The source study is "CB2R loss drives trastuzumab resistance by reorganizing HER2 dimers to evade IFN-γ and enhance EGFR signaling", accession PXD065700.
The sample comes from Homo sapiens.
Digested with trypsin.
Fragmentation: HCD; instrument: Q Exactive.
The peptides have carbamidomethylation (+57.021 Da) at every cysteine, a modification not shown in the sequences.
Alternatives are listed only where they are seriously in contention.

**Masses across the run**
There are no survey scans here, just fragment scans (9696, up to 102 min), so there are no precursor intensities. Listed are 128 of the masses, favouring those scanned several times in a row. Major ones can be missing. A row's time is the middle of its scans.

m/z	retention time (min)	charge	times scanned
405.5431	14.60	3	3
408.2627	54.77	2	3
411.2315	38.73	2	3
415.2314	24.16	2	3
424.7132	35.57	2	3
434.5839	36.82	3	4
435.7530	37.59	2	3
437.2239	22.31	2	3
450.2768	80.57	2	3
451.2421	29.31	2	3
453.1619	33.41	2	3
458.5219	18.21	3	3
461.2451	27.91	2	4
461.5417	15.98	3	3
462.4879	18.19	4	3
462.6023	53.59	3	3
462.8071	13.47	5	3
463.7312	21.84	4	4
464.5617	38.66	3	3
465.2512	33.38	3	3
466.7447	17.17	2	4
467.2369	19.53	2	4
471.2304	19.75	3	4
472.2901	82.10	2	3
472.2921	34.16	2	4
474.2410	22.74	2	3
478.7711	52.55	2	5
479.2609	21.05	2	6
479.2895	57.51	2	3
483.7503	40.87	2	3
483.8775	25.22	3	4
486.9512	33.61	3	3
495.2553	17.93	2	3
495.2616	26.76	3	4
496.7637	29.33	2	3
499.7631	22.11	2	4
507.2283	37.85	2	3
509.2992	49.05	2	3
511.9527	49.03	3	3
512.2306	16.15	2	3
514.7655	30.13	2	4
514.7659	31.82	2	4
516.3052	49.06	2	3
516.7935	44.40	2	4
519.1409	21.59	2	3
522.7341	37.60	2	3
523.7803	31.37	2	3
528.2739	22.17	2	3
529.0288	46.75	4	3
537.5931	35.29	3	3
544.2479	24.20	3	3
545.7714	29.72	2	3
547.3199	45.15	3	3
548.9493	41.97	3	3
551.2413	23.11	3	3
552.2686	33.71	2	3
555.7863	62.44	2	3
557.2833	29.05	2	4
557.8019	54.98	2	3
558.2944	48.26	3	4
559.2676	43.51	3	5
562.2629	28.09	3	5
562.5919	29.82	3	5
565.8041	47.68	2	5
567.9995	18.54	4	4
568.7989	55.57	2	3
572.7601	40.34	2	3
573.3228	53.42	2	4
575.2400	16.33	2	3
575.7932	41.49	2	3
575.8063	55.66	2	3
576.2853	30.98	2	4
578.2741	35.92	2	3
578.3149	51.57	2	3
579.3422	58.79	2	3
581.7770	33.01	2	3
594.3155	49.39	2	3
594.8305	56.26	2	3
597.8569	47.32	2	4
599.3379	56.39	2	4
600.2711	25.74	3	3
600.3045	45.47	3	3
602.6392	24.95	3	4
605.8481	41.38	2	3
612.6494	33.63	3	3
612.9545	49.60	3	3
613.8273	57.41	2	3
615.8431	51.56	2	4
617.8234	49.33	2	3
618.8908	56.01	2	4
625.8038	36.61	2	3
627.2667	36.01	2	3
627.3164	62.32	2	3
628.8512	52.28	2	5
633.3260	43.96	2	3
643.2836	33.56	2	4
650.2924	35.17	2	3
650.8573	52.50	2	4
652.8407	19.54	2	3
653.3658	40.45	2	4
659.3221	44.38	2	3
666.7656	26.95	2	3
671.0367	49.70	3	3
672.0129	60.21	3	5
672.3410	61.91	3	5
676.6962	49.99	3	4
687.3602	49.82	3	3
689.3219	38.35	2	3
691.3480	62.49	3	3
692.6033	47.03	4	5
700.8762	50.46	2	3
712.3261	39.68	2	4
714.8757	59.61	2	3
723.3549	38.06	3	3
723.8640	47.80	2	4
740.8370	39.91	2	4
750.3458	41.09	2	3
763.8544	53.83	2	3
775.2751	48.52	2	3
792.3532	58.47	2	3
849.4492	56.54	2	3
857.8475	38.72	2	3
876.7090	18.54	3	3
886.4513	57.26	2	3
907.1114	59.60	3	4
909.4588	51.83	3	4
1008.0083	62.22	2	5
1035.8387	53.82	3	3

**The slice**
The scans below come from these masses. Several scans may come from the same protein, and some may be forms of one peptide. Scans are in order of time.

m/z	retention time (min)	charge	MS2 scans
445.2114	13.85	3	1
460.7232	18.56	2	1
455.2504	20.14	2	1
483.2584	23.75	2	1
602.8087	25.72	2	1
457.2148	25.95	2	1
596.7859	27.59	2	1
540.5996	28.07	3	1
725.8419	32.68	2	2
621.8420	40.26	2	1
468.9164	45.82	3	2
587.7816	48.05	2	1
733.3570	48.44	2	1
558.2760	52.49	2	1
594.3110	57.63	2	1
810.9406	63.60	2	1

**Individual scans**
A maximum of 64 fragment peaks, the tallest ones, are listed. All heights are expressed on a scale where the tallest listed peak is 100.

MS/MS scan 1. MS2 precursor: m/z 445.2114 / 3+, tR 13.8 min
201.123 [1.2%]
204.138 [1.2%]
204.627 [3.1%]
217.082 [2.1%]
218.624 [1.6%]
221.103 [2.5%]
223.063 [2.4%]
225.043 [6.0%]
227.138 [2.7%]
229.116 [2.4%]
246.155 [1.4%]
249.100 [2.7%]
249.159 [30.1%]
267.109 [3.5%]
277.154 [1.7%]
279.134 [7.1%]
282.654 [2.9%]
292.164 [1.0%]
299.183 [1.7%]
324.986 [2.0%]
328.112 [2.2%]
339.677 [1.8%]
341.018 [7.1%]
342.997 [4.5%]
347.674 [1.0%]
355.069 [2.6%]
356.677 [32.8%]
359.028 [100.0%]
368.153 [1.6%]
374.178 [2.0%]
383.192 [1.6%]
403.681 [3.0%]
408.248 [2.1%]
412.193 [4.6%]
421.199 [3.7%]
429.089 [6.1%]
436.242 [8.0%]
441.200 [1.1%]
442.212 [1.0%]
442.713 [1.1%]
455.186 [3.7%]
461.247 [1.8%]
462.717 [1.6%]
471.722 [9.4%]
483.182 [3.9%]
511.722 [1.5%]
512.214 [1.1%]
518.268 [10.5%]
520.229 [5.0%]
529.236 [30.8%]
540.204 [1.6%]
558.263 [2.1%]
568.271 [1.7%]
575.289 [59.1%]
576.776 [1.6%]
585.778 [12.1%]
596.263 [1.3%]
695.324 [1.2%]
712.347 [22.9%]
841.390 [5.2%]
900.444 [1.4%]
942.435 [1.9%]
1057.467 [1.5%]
Peptide: YIDTEHGGSQAR, probability 99%
Protein: Protein transport protein Sec23A (SEC23A, Q15436)
Ions assigned: y2 246.155, y4 461.247, y5 518.268, y6 575.289, y7 712.347, y7^2 356.677, y8 841.390, y8^2 421.199, y9 942.435, y9^2 471.722, y10 1057.467, y10^2 529.236, y11^2 585.778, b2 277.154, y6-NH3 558.263, y7-NH3 695.324, y7-H2O^2 347.674, y8-H2O^2 412.193, y9-H2O^2 462.717, y10-H2O^2 520.229, y11-H2O^2 576.776, a2 249.159, internal-DT 217.082, internal-EH-H2O 249.100, internal-EH 267.109, internal-TEH 368.153, internal-DTEH 483.182

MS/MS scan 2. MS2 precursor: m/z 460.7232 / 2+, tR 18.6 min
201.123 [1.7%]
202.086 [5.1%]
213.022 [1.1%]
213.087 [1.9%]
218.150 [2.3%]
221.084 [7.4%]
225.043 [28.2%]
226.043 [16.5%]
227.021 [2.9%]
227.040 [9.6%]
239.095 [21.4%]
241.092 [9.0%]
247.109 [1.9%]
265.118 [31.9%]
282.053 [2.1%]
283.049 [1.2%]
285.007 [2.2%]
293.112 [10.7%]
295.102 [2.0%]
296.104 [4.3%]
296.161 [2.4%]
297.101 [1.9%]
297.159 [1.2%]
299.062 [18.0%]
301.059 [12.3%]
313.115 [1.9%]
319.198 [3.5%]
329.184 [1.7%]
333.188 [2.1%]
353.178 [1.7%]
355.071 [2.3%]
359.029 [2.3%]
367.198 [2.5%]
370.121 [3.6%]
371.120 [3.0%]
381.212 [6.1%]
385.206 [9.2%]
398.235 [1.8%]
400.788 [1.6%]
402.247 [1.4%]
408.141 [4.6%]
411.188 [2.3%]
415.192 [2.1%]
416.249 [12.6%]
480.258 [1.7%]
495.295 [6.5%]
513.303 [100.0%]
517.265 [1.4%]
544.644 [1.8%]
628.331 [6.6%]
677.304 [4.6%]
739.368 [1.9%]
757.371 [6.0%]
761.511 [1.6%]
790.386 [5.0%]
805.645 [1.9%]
Peptide: YEDPPTAK, probability 99%
Protein: RNA-binding protein EWS (EWSR1, Q01844)
Ions assigned: y2 218.150, y3 319.198, y4 416.249, y5 513.303, y6 628.331, y7 757.371, b2 293.112, b3 408.141, y2-NH3 201.123, y4-H2O 398.235, y5-H2O 495.295, y7-H2O 739.368, a2 265.118, internal-DP 213.087, internal-PPT 296.161, internal-PPTA 367.198, internal-DPPT 411.188

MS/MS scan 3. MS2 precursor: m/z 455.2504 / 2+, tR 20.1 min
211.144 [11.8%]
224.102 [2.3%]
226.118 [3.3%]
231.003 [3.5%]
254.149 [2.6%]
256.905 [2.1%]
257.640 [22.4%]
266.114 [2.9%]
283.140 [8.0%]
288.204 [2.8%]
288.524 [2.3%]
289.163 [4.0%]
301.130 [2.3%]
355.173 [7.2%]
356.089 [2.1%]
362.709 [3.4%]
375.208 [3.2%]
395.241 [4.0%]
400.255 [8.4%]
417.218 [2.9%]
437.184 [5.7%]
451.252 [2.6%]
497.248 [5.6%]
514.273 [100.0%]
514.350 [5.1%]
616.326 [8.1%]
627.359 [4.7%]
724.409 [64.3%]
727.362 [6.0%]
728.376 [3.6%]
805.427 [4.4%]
Peptide: NAPIPQGGR, probability 99%
Protein: Protein transport protein Sec23A (SEC23A, Q15436)
Ions assigned: y3 289.163, y4 417.218, y5 514.273, y5^2 257.640, y6 627.359, y7 724.409, y7^2 362.709, b3 283.140, y5-NH3 497.248, b3-NH3 266.114, internal-PI 211.144, internal-PQ 226.118

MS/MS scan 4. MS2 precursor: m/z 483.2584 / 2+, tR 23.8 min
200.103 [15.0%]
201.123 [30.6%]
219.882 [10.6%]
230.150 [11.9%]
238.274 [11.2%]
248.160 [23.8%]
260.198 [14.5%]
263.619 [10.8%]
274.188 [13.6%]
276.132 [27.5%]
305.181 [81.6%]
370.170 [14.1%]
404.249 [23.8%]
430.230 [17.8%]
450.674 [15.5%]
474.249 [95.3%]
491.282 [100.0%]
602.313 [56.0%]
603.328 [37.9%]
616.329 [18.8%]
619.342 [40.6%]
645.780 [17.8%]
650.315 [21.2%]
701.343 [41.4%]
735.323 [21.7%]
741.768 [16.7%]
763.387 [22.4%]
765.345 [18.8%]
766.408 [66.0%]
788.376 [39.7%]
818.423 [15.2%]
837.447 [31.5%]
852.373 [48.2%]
Peptide: QAFQSVGTK, probability 99%
Protein: Bifunctional glutamate/proline--tRNA ligase (EPRS1, P07814)
Ions assigned: y2 248.160, y3 305.181, y4 404.249, y5 491.282, y6 619.342, y7 766.408, y8 837.447, b2 200.103, y2-H2O 230.150, y6-NH3 602.313, p-H2O^2 474.249, internal-FQ 276.132

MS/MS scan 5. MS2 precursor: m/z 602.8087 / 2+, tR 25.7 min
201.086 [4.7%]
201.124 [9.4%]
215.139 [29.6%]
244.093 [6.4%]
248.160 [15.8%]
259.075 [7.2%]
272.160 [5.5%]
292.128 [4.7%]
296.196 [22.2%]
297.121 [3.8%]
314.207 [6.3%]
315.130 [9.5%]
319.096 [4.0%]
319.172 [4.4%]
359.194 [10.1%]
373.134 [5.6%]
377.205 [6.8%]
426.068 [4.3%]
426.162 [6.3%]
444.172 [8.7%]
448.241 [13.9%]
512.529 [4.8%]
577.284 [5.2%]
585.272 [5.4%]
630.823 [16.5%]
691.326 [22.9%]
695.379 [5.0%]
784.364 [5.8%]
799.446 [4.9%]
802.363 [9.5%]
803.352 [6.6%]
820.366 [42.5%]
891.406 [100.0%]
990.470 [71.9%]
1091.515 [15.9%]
Peptide: LTVAENEAETK, probability 99%
Protein: Bifunctional glutamate/proline--tRNA ligase (EPRS1, P07814)
Ions assigned: y2 248.160, y3 377.205, y4 448.241, y5 577.284, y6 691.326, y7 820.366, y8 891.406, y9 990.470, y10 1091.515, b2 215.139, b3 314.207, y3-H2O 359.194, y7-H2O 802.363, y7-NH3 803.352, b3-H2O 296.196, internal-AE 201.086, internal-TV 201.124, internal-EN 244.093, internal-TVA 272.160, internal-AEN-H2O 297.121, internal-AEN 315.130, internal-ENE 373.134, internal-AENE 444.172

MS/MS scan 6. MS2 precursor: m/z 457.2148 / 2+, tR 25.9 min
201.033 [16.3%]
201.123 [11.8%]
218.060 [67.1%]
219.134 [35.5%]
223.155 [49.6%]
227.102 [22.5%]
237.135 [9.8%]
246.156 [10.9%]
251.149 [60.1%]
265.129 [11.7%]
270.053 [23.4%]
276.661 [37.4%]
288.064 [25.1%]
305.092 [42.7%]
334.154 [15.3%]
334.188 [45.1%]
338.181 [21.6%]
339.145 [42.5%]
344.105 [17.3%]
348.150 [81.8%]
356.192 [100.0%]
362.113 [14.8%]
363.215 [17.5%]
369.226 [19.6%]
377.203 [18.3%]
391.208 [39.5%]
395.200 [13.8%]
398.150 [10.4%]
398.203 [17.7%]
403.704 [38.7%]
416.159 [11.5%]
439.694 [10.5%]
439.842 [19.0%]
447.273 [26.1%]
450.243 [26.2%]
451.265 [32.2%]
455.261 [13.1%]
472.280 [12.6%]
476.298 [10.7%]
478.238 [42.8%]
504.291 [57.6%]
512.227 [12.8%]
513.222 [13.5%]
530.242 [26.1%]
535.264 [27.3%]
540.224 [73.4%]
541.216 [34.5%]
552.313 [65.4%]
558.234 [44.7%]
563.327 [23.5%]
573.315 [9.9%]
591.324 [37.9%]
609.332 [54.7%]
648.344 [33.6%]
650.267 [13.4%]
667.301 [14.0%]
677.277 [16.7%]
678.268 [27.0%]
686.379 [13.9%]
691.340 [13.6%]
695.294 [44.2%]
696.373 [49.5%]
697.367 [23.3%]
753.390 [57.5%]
Peptide: CGSGPVHIS, probability 99%
Protein: Nucleophosmin (NPM1, P06748)
Ions assigned: y2 219.134, y3 356.192, y4 455.261, y5 552.313, y5^2 276.661, y6 609.332, y7 696.373, y8 753.390, b2 218.060, b3 305.092, b4 362.113, b6 558.234, b7 695.294, b7^2 348.150, y2-H2O 201.123, y3-H2O 338.181, y6-H2O 591.324, b4-H2O 344.105, b6-H2O 540.224, b7-H2O 677.277, b7-H2O^2 339.145, a6 530.242, a7 667.301, internal-HI-CO 223.155, internal-VH 237.135, internal-HI 251.149, internal-PVH 334.188, internal-GPVH 391.208, internal-PVHI 447.273

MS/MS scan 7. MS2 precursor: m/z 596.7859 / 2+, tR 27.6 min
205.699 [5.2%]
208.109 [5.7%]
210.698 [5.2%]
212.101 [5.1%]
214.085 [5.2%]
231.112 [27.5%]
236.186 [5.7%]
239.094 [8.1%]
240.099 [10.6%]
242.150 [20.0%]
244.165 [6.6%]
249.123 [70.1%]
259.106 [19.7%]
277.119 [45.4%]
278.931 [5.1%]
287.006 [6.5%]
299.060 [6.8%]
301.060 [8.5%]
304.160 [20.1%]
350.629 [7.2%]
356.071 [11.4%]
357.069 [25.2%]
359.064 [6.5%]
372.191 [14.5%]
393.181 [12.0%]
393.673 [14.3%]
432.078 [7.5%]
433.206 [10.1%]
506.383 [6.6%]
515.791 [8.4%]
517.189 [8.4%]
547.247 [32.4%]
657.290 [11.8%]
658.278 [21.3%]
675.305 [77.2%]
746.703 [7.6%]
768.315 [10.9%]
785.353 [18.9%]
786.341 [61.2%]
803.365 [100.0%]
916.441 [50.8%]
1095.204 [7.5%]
Peptide: EFIQQNEER, probability 99%
Protein: Protein transport protein Sec23A (SEC23A, Q15436) (or a close relative)
Ions assigned: y2 304.160, y3 433.206, y4 547.247, y5 675.305, y6 803.365, y7 916.441, b2 277.119, y5-H2O 657.290, y5-NH3 658.278, y6-H2O 785.353, y6-NH3 786.341, y6-H2O^2 393.181, y6-NH3^2 393.673, b2-H2O 259.106, b3-H2O 372.191, a2 249.123, internal-IQ 242.150

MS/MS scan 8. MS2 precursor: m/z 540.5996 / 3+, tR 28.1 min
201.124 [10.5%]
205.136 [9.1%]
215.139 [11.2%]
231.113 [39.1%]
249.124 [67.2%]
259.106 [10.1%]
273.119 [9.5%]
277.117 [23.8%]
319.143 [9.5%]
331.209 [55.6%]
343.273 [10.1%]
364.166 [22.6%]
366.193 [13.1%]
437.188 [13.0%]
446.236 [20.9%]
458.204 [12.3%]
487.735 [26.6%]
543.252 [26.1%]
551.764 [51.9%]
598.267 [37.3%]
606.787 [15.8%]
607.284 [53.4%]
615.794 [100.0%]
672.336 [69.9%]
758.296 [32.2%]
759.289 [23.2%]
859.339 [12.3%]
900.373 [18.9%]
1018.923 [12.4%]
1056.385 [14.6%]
Peptide: EFIQQNEERDGVR, probability 99%
Protein: Protein transport protein Sec23A (SEC23A, Q15436) (or a close relative)
Ions assigned: y3 331.209, y4 446.236, y6^2 366.193, y8^2 487.735, y9^2 551.764, y10^2 615.794, y11^2 672.336, b2 277.117, y9-NH3^2 543.252, y10-H2O^2 606.787, y10-NH3^2 607.284, b2-H2O 259.106, a2 249.124

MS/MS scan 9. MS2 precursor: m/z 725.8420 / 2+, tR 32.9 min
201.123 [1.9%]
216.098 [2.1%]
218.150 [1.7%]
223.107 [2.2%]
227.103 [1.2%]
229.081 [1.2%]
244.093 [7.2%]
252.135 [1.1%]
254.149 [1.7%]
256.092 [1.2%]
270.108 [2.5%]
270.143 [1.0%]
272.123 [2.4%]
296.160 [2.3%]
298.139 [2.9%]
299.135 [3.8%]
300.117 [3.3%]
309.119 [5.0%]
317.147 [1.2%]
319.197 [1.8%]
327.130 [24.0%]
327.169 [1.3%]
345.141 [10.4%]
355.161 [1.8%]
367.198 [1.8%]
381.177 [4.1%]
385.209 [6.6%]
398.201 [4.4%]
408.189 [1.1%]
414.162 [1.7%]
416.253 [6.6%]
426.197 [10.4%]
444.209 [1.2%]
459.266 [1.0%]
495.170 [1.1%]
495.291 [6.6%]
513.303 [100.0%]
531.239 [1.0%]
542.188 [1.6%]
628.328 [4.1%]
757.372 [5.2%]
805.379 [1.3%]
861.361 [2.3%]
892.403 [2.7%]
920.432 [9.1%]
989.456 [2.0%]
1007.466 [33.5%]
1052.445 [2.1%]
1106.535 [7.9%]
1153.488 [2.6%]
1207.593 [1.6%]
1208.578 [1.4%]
Against scan 2, the neutral mass is about 530.24 Da heavier. Recurring here: scan 2's y2, y3, y4, y5, y6 and y7.
Peptide: GDATVSYEDPPTAK, probability 99%
Protein: RNA-binding protein EWS (EWSR1, Q01844)
Ions assigned: y2 218.150, y3 319.197, y4 416.253, y5 513.303, y6 628.328, y7 757.372, y8 920.432, y9 1007.466, y10 1106.535, y11 1207.593, b3 244.093, b4 345.141, b5 444.209, b6 531.239, y2-NH3 201.123, y5-H2O 495.291, y9-H2O 989.456, b4-H2O 327.130, b5-H2O 426.197, a3 216.098, a4 317.147, internal-PTA-H2O 252.135, internal-PTA 270.143, internal-PPT 296.160, internal-PPTA 367.198, internal-SYED 495.170

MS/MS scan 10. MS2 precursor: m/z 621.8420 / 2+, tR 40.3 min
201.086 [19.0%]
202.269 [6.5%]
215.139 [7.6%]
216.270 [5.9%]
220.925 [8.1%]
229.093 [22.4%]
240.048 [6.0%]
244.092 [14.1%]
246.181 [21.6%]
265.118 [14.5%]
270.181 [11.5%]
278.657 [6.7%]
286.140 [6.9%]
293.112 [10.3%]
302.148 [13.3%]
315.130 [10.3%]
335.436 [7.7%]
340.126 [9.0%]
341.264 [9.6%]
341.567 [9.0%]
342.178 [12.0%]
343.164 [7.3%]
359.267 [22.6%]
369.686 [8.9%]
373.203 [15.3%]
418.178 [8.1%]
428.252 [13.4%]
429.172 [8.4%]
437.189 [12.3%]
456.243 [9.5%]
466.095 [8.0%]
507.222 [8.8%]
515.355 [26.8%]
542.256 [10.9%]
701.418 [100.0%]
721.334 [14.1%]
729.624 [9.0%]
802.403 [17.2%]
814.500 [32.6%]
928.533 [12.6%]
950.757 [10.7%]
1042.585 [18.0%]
Peptide: AENNLGEGVIVK, probability 99%
Protein: Eukaryotic translation initiation factor 3 subunit C-like protein (EIF3CL, B5ME19) (or a close relative)
Ions assigned: y2 246.181, y3 359.267, y5 515.355, y7 701.418, y8 814.500, y10 1042.585, b2 201.086, b3 315.130, b4 429.172, b5 542.256, internal-NN 229.093, internal-EN 244.092, internal-GVI 270.181, internal-EGV 286.140, internal-NNL 342.178

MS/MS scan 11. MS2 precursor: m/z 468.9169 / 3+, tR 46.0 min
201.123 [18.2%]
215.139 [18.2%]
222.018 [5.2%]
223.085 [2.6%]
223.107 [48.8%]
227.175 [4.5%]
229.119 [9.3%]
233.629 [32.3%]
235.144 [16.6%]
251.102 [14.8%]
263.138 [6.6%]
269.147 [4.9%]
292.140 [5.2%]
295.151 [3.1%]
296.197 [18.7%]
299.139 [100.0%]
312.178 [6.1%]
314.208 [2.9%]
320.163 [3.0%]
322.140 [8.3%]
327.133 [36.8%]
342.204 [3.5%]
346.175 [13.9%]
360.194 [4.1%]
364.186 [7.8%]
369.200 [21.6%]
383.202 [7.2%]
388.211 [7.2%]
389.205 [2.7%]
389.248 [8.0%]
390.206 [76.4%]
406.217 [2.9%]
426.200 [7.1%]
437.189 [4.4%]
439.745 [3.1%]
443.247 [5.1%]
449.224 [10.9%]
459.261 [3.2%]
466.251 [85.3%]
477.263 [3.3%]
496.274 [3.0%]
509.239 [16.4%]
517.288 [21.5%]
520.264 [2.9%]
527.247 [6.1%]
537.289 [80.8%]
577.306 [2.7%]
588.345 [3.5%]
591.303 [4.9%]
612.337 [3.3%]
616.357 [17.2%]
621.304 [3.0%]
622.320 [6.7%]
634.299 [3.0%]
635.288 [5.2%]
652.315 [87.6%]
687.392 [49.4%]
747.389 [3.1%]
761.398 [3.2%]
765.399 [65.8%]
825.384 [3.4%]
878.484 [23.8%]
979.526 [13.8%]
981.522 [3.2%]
Peptide: YYVTIIDAPGHR, probability 99%
Protein: Elongation factor 1-alpha 1 (EEF1A1, P68104) (or a close relative)
Ions assigned: y2 312.178, y3 369.200, y4 466.251, y4^2 233.629, y5 537.289, y5^2 269.147, y6 652.315, y7 765.399, y7^2 383.202, y8 878.484, y8^2 439.745, y9 979.526, b2 327.133, b3 426.200, b4 527.247, y2-NH3 295.151, y4-NH3 449.224, y5-NH3 520.264, y6-H2O 634.299, y6-NH3 635.288, y7-H2O 747.389, b4-H2O 509.239, b5-H2O 622.320, a2 299.139, internal-VT 201.123, internal-TI 215.139, internal-II 227.175, internal-ID 229.119, internal-YV-CO 235.144, internal-YV 263.138, internal-PGH 292.140, internal-VTI-H2O 296.197, internal-VTI 314.208, internal-IID 342.204, internal-YVT-H2O 346.175, internal-YVT 364.186, internal-TIID 443.247

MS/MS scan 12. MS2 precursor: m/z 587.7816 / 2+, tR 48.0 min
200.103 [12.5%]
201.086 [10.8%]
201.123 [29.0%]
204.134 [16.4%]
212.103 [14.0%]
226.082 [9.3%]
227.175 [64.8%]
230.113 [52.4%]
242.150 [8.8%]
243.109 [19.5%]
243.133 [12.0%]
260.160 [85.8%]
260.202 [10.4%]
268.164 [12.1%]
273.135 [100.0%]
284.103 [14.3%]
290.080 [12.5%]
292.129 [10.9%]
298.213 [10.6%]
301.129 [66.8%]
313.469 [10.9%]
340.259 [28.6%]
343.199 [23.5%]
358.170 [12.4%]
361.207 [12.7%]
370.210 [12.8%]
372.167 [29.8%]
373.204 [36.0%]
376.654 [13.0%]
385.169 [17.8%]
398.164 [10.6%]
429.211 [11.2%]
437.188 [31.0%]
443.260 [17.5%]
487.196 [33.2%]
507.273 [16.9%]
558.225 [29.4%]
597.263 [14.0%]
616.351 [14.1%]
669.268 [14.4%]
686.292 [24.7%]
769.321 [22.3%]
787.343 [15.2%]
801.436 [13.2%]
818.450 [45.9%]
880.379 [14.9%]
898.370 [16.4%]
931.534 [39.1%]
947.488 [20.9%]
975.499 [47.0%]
Peptide: NWADAQTQIQ, probability 99%
Protein: Protein transport protein Sec23A (SEC23A, Q15436)
Ions assigned: y2 260.160, b2 301.129, b3 372.167, b4 487.196, b5 558.225, b6 686.292, b7 787.343, y2-H2O 242.150, y2-NH3 243.133, y3-H2O 370.210, b2-NH3 284.103, b6-NH3 669.268, b7-H2O 769.321, b8-NH3 898.370, a2 273.135, internal-TQI 343.199, internal-QTQ 358.170, internal-AQTQ 429.211

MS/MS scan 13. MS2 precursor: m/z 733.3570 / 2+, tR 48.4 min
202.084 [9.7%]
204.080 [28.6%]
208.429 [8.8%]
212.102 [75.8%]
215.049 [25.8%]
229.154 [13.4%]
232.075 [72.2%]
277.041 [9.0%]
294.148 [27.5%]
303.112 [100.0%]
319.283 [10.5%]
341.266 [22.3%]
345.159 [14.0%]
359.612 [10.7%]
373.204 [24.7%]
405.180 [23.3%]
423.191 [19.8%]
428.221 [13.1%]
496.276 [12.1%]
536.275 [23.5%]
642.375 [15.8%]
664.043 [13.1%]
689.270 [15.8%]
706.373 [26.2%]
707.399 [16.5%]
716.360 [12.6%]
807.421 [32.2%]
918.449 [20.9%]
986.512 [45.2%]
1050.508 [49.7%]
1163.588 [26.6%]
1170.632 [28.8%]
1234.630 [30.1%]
Peptide: ACALDQTGLLEM[Oxidation]K, probability 99%
Protein: Protein transport protein Sec23A (SEC23A, Q15436) (or a close relative)
Ions assigned: y2 294.148, y3 423.191, y4 536.275, y6 706.373, y7 807.421, y9 1050.508, y10 1163.588, y11 1234.630, b2 232.075, b3 303.112, y3-H2O 405.180, y8-NH3 918.449, y9-CH4SO 986.512, y11-CH4SO 1170.632, a2 204.080, internal-CAL 345.159

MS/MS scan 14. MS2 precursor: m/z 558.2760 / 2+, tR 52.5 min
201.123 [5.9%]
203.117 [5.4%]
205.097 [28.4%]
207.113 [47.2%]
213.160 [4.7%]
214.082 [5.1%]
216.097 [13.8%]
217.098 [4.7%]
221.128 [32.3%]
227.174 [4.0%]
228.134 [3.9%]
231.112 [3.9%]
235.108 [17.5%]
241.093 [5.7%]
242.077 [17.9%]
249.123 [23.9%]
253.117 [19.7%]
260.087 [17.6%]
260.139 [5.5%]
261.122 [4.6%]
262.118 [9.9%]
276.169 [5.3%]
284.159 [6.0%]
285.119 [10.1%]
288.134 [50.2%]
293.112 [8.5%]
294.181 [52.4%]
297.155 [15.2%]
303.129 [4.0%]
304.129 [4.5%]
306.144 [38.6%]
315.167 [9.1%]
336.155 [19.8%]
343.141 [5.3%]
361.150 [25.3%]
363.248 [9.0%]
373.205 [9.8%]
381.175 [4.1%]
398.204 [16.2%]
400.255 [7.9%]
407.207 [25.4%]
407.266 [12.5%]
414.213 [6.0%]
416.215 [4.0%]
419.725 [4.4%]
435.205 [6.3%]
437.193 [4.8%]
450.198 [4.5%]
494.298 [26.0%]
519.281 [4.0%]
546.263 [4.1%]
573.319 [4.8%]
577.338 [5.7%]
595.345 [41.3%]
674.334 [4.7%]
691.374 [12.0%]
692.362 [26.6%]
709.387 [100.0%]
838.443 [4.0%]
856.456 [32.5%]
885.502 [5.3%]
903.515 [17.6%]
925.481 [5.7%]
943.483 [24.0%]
Peptide: GDSFNTSLFK, probability 99%
Protein: Protein transport protein Sec23A (SEC23A, Q15436) (or a close relative)
Ions assigned: y2 294.181, y3 407.266, y4 494.298, y5 595.345, y6 709.387, y7 856.456, y8 943.483, b3 260.087, y2-H2O 276.169, y5-H2O 577.338, y6-H2O 691.374, y6-NH3 692.362, y7-H2O 838.443, y7-H2O^2 419.725, y8-H2O 925.481, b3-H2O 242.077, internal-NTS-H2O 285.119, internal-NTS 303.129, internal-NTSL 416.215, internal-SFNT 450.198

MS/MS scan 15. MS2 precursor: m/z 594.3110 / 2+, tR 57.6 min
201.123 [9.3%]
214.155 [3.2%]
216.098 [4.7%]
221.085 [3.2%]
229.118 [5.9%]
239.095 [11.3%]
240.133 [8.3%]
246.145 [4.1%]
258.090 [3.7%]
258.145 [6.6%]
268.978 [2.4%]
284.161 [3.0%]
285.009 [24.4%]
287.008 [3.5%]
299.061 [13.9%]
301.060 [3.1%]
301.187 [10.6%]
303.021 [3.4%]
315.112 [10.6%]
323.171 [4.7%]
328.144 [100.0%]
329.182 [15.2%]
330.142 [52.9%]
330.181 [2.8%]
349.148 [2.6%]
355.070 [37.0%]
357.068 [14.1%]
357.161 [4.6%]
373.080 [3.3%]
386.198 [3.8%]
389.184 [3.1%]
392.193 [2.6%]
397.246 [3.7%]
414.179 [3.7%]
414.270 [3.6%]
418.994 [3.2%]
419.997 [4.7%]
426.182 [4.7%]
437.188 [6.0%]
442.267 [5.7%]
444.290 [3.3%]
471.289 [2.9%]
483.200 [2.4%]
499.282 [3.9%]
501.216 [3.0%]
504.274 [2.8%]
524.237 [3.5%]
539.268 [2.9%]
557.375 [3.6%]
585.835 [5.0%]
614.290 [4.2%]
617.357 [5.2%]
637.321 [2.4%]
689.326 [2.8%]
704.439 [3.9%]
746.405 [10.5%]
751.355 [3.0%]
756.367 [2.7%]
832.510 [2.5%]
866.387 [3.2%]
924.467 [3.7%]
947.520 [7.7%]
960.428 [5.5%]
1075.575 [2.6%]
Peptide: ISGAIGPCVSLN, probability 90%
Protein: Protein transport protein Sec23A (SEC23A, Q15436)
Ions assigned: y2 246.145, y6 689.326, b2 201.123, b3 258.145, b4 329.182, b5 442.267, b6 499.282, b8 756.367, y2-NH3 229.118, b3-H2O 240.133, b10-H2O 924.467, a4 301.187, a5 414.270, a6 471.289

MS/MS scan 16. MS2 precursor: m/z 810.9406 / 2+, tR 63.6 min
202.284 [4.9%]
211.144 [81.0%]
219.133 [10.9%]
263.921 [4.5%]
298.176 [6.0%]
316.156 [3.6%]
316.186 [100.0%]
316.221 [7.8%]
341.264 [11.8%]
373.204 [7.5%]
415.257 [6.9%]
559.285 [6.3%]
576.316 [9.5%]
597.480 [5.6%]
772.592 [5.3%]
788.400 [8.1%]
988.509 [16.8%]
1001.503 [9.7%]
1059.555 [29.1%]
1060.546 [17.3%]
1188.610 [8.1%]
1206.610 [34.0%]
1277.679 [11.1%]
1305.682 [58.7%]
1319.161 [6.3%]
Peptide: KIGYNPDTVAFVPIS, probability 99%
Protein: Elongation factor 1-alpha 1 (EEF1A1, P68104) (or a close relative)
Ions assigned: y2 219.133, y3 316.186, y4 415.257, b5 576.316, b7 788.400, b9 988.509, b10 1059.555, b11 1206.610, b12 1305.682, y3-H2O 298.176, b5-NH3 559.285, b11-H2O 1188.610, internal-PI 211.144

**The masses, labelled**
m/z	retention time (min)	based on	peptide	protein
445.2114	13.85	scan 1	YIDTEHGGSQAR	SEC23A
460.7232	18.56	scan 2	YEDPPTAK	EWSR1
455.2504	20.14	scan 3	NAPIPQGGR	SEC23A
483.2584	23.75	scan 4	QAFQSVGTK	EPRS1
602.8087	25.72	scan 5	LTVAENEAETK	EPRS1
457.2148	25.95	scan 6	CGSGPVHIS	NPM1
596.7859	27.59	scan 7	EFIQQNEER	SEC23A (or a close relative)
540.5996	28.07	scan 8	EFIQQNEERDGVR	SEC23A (or a close relative)
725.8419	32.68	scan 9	GDATVSYEDPPTAK	EWSR1
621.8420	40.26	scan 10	AENNLGEGVIVK	EIF3CL (or a close relative)
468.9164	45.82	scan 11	YYVTIIDAPGHR	EEF1A1 (or a close relative)
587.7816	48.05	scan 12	NWADAQTQIQ	SEC23A
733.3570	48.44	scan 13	ACALDQTGLLEM[Oxidation]K	SEC23A (or a close relative)
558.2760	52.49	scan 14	GDSFNTSLFK	SEC23A (or a close relative)
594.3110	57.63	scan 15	ISGAIGPCVSLN	SEC23A
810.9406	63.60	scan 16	KIGYNPDTVAFVPIS	EEF1A1 (or a close relative)

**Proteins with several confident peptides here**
- Scans 1, 3, 7, 8, 12, 13, 14 and 15: 8 peptides of Protein transport protein Sec23A (SEC23A, Q15436). These scans cover residues 6-18, 349-361, 374-383, 416-427, 468-476, 502-511 and 705-716 of its 765 residues. 4 of the peptides could also come from a close relative.
- Scans 2 and 9: 2 peptides of RNA-binding protein EWS (EWSR1, Q01844). These scans cover residues 411-424 of its 656 residues.
- Scans 4 and 5: 2 peptides of Bifunctional glutamate/proline--tRNA ligase (EPRS1, P07814). These scans cover residues 158-166 and 1390-1400 of its 1512 residues.
- Scans 11 and 16: 2 peptides of Elongation factor 1-alpha 1 (EEF1A1, P68104). These scans cover residues 85-96 and 180-194 of its 462 residues. Each could also come from a close relative.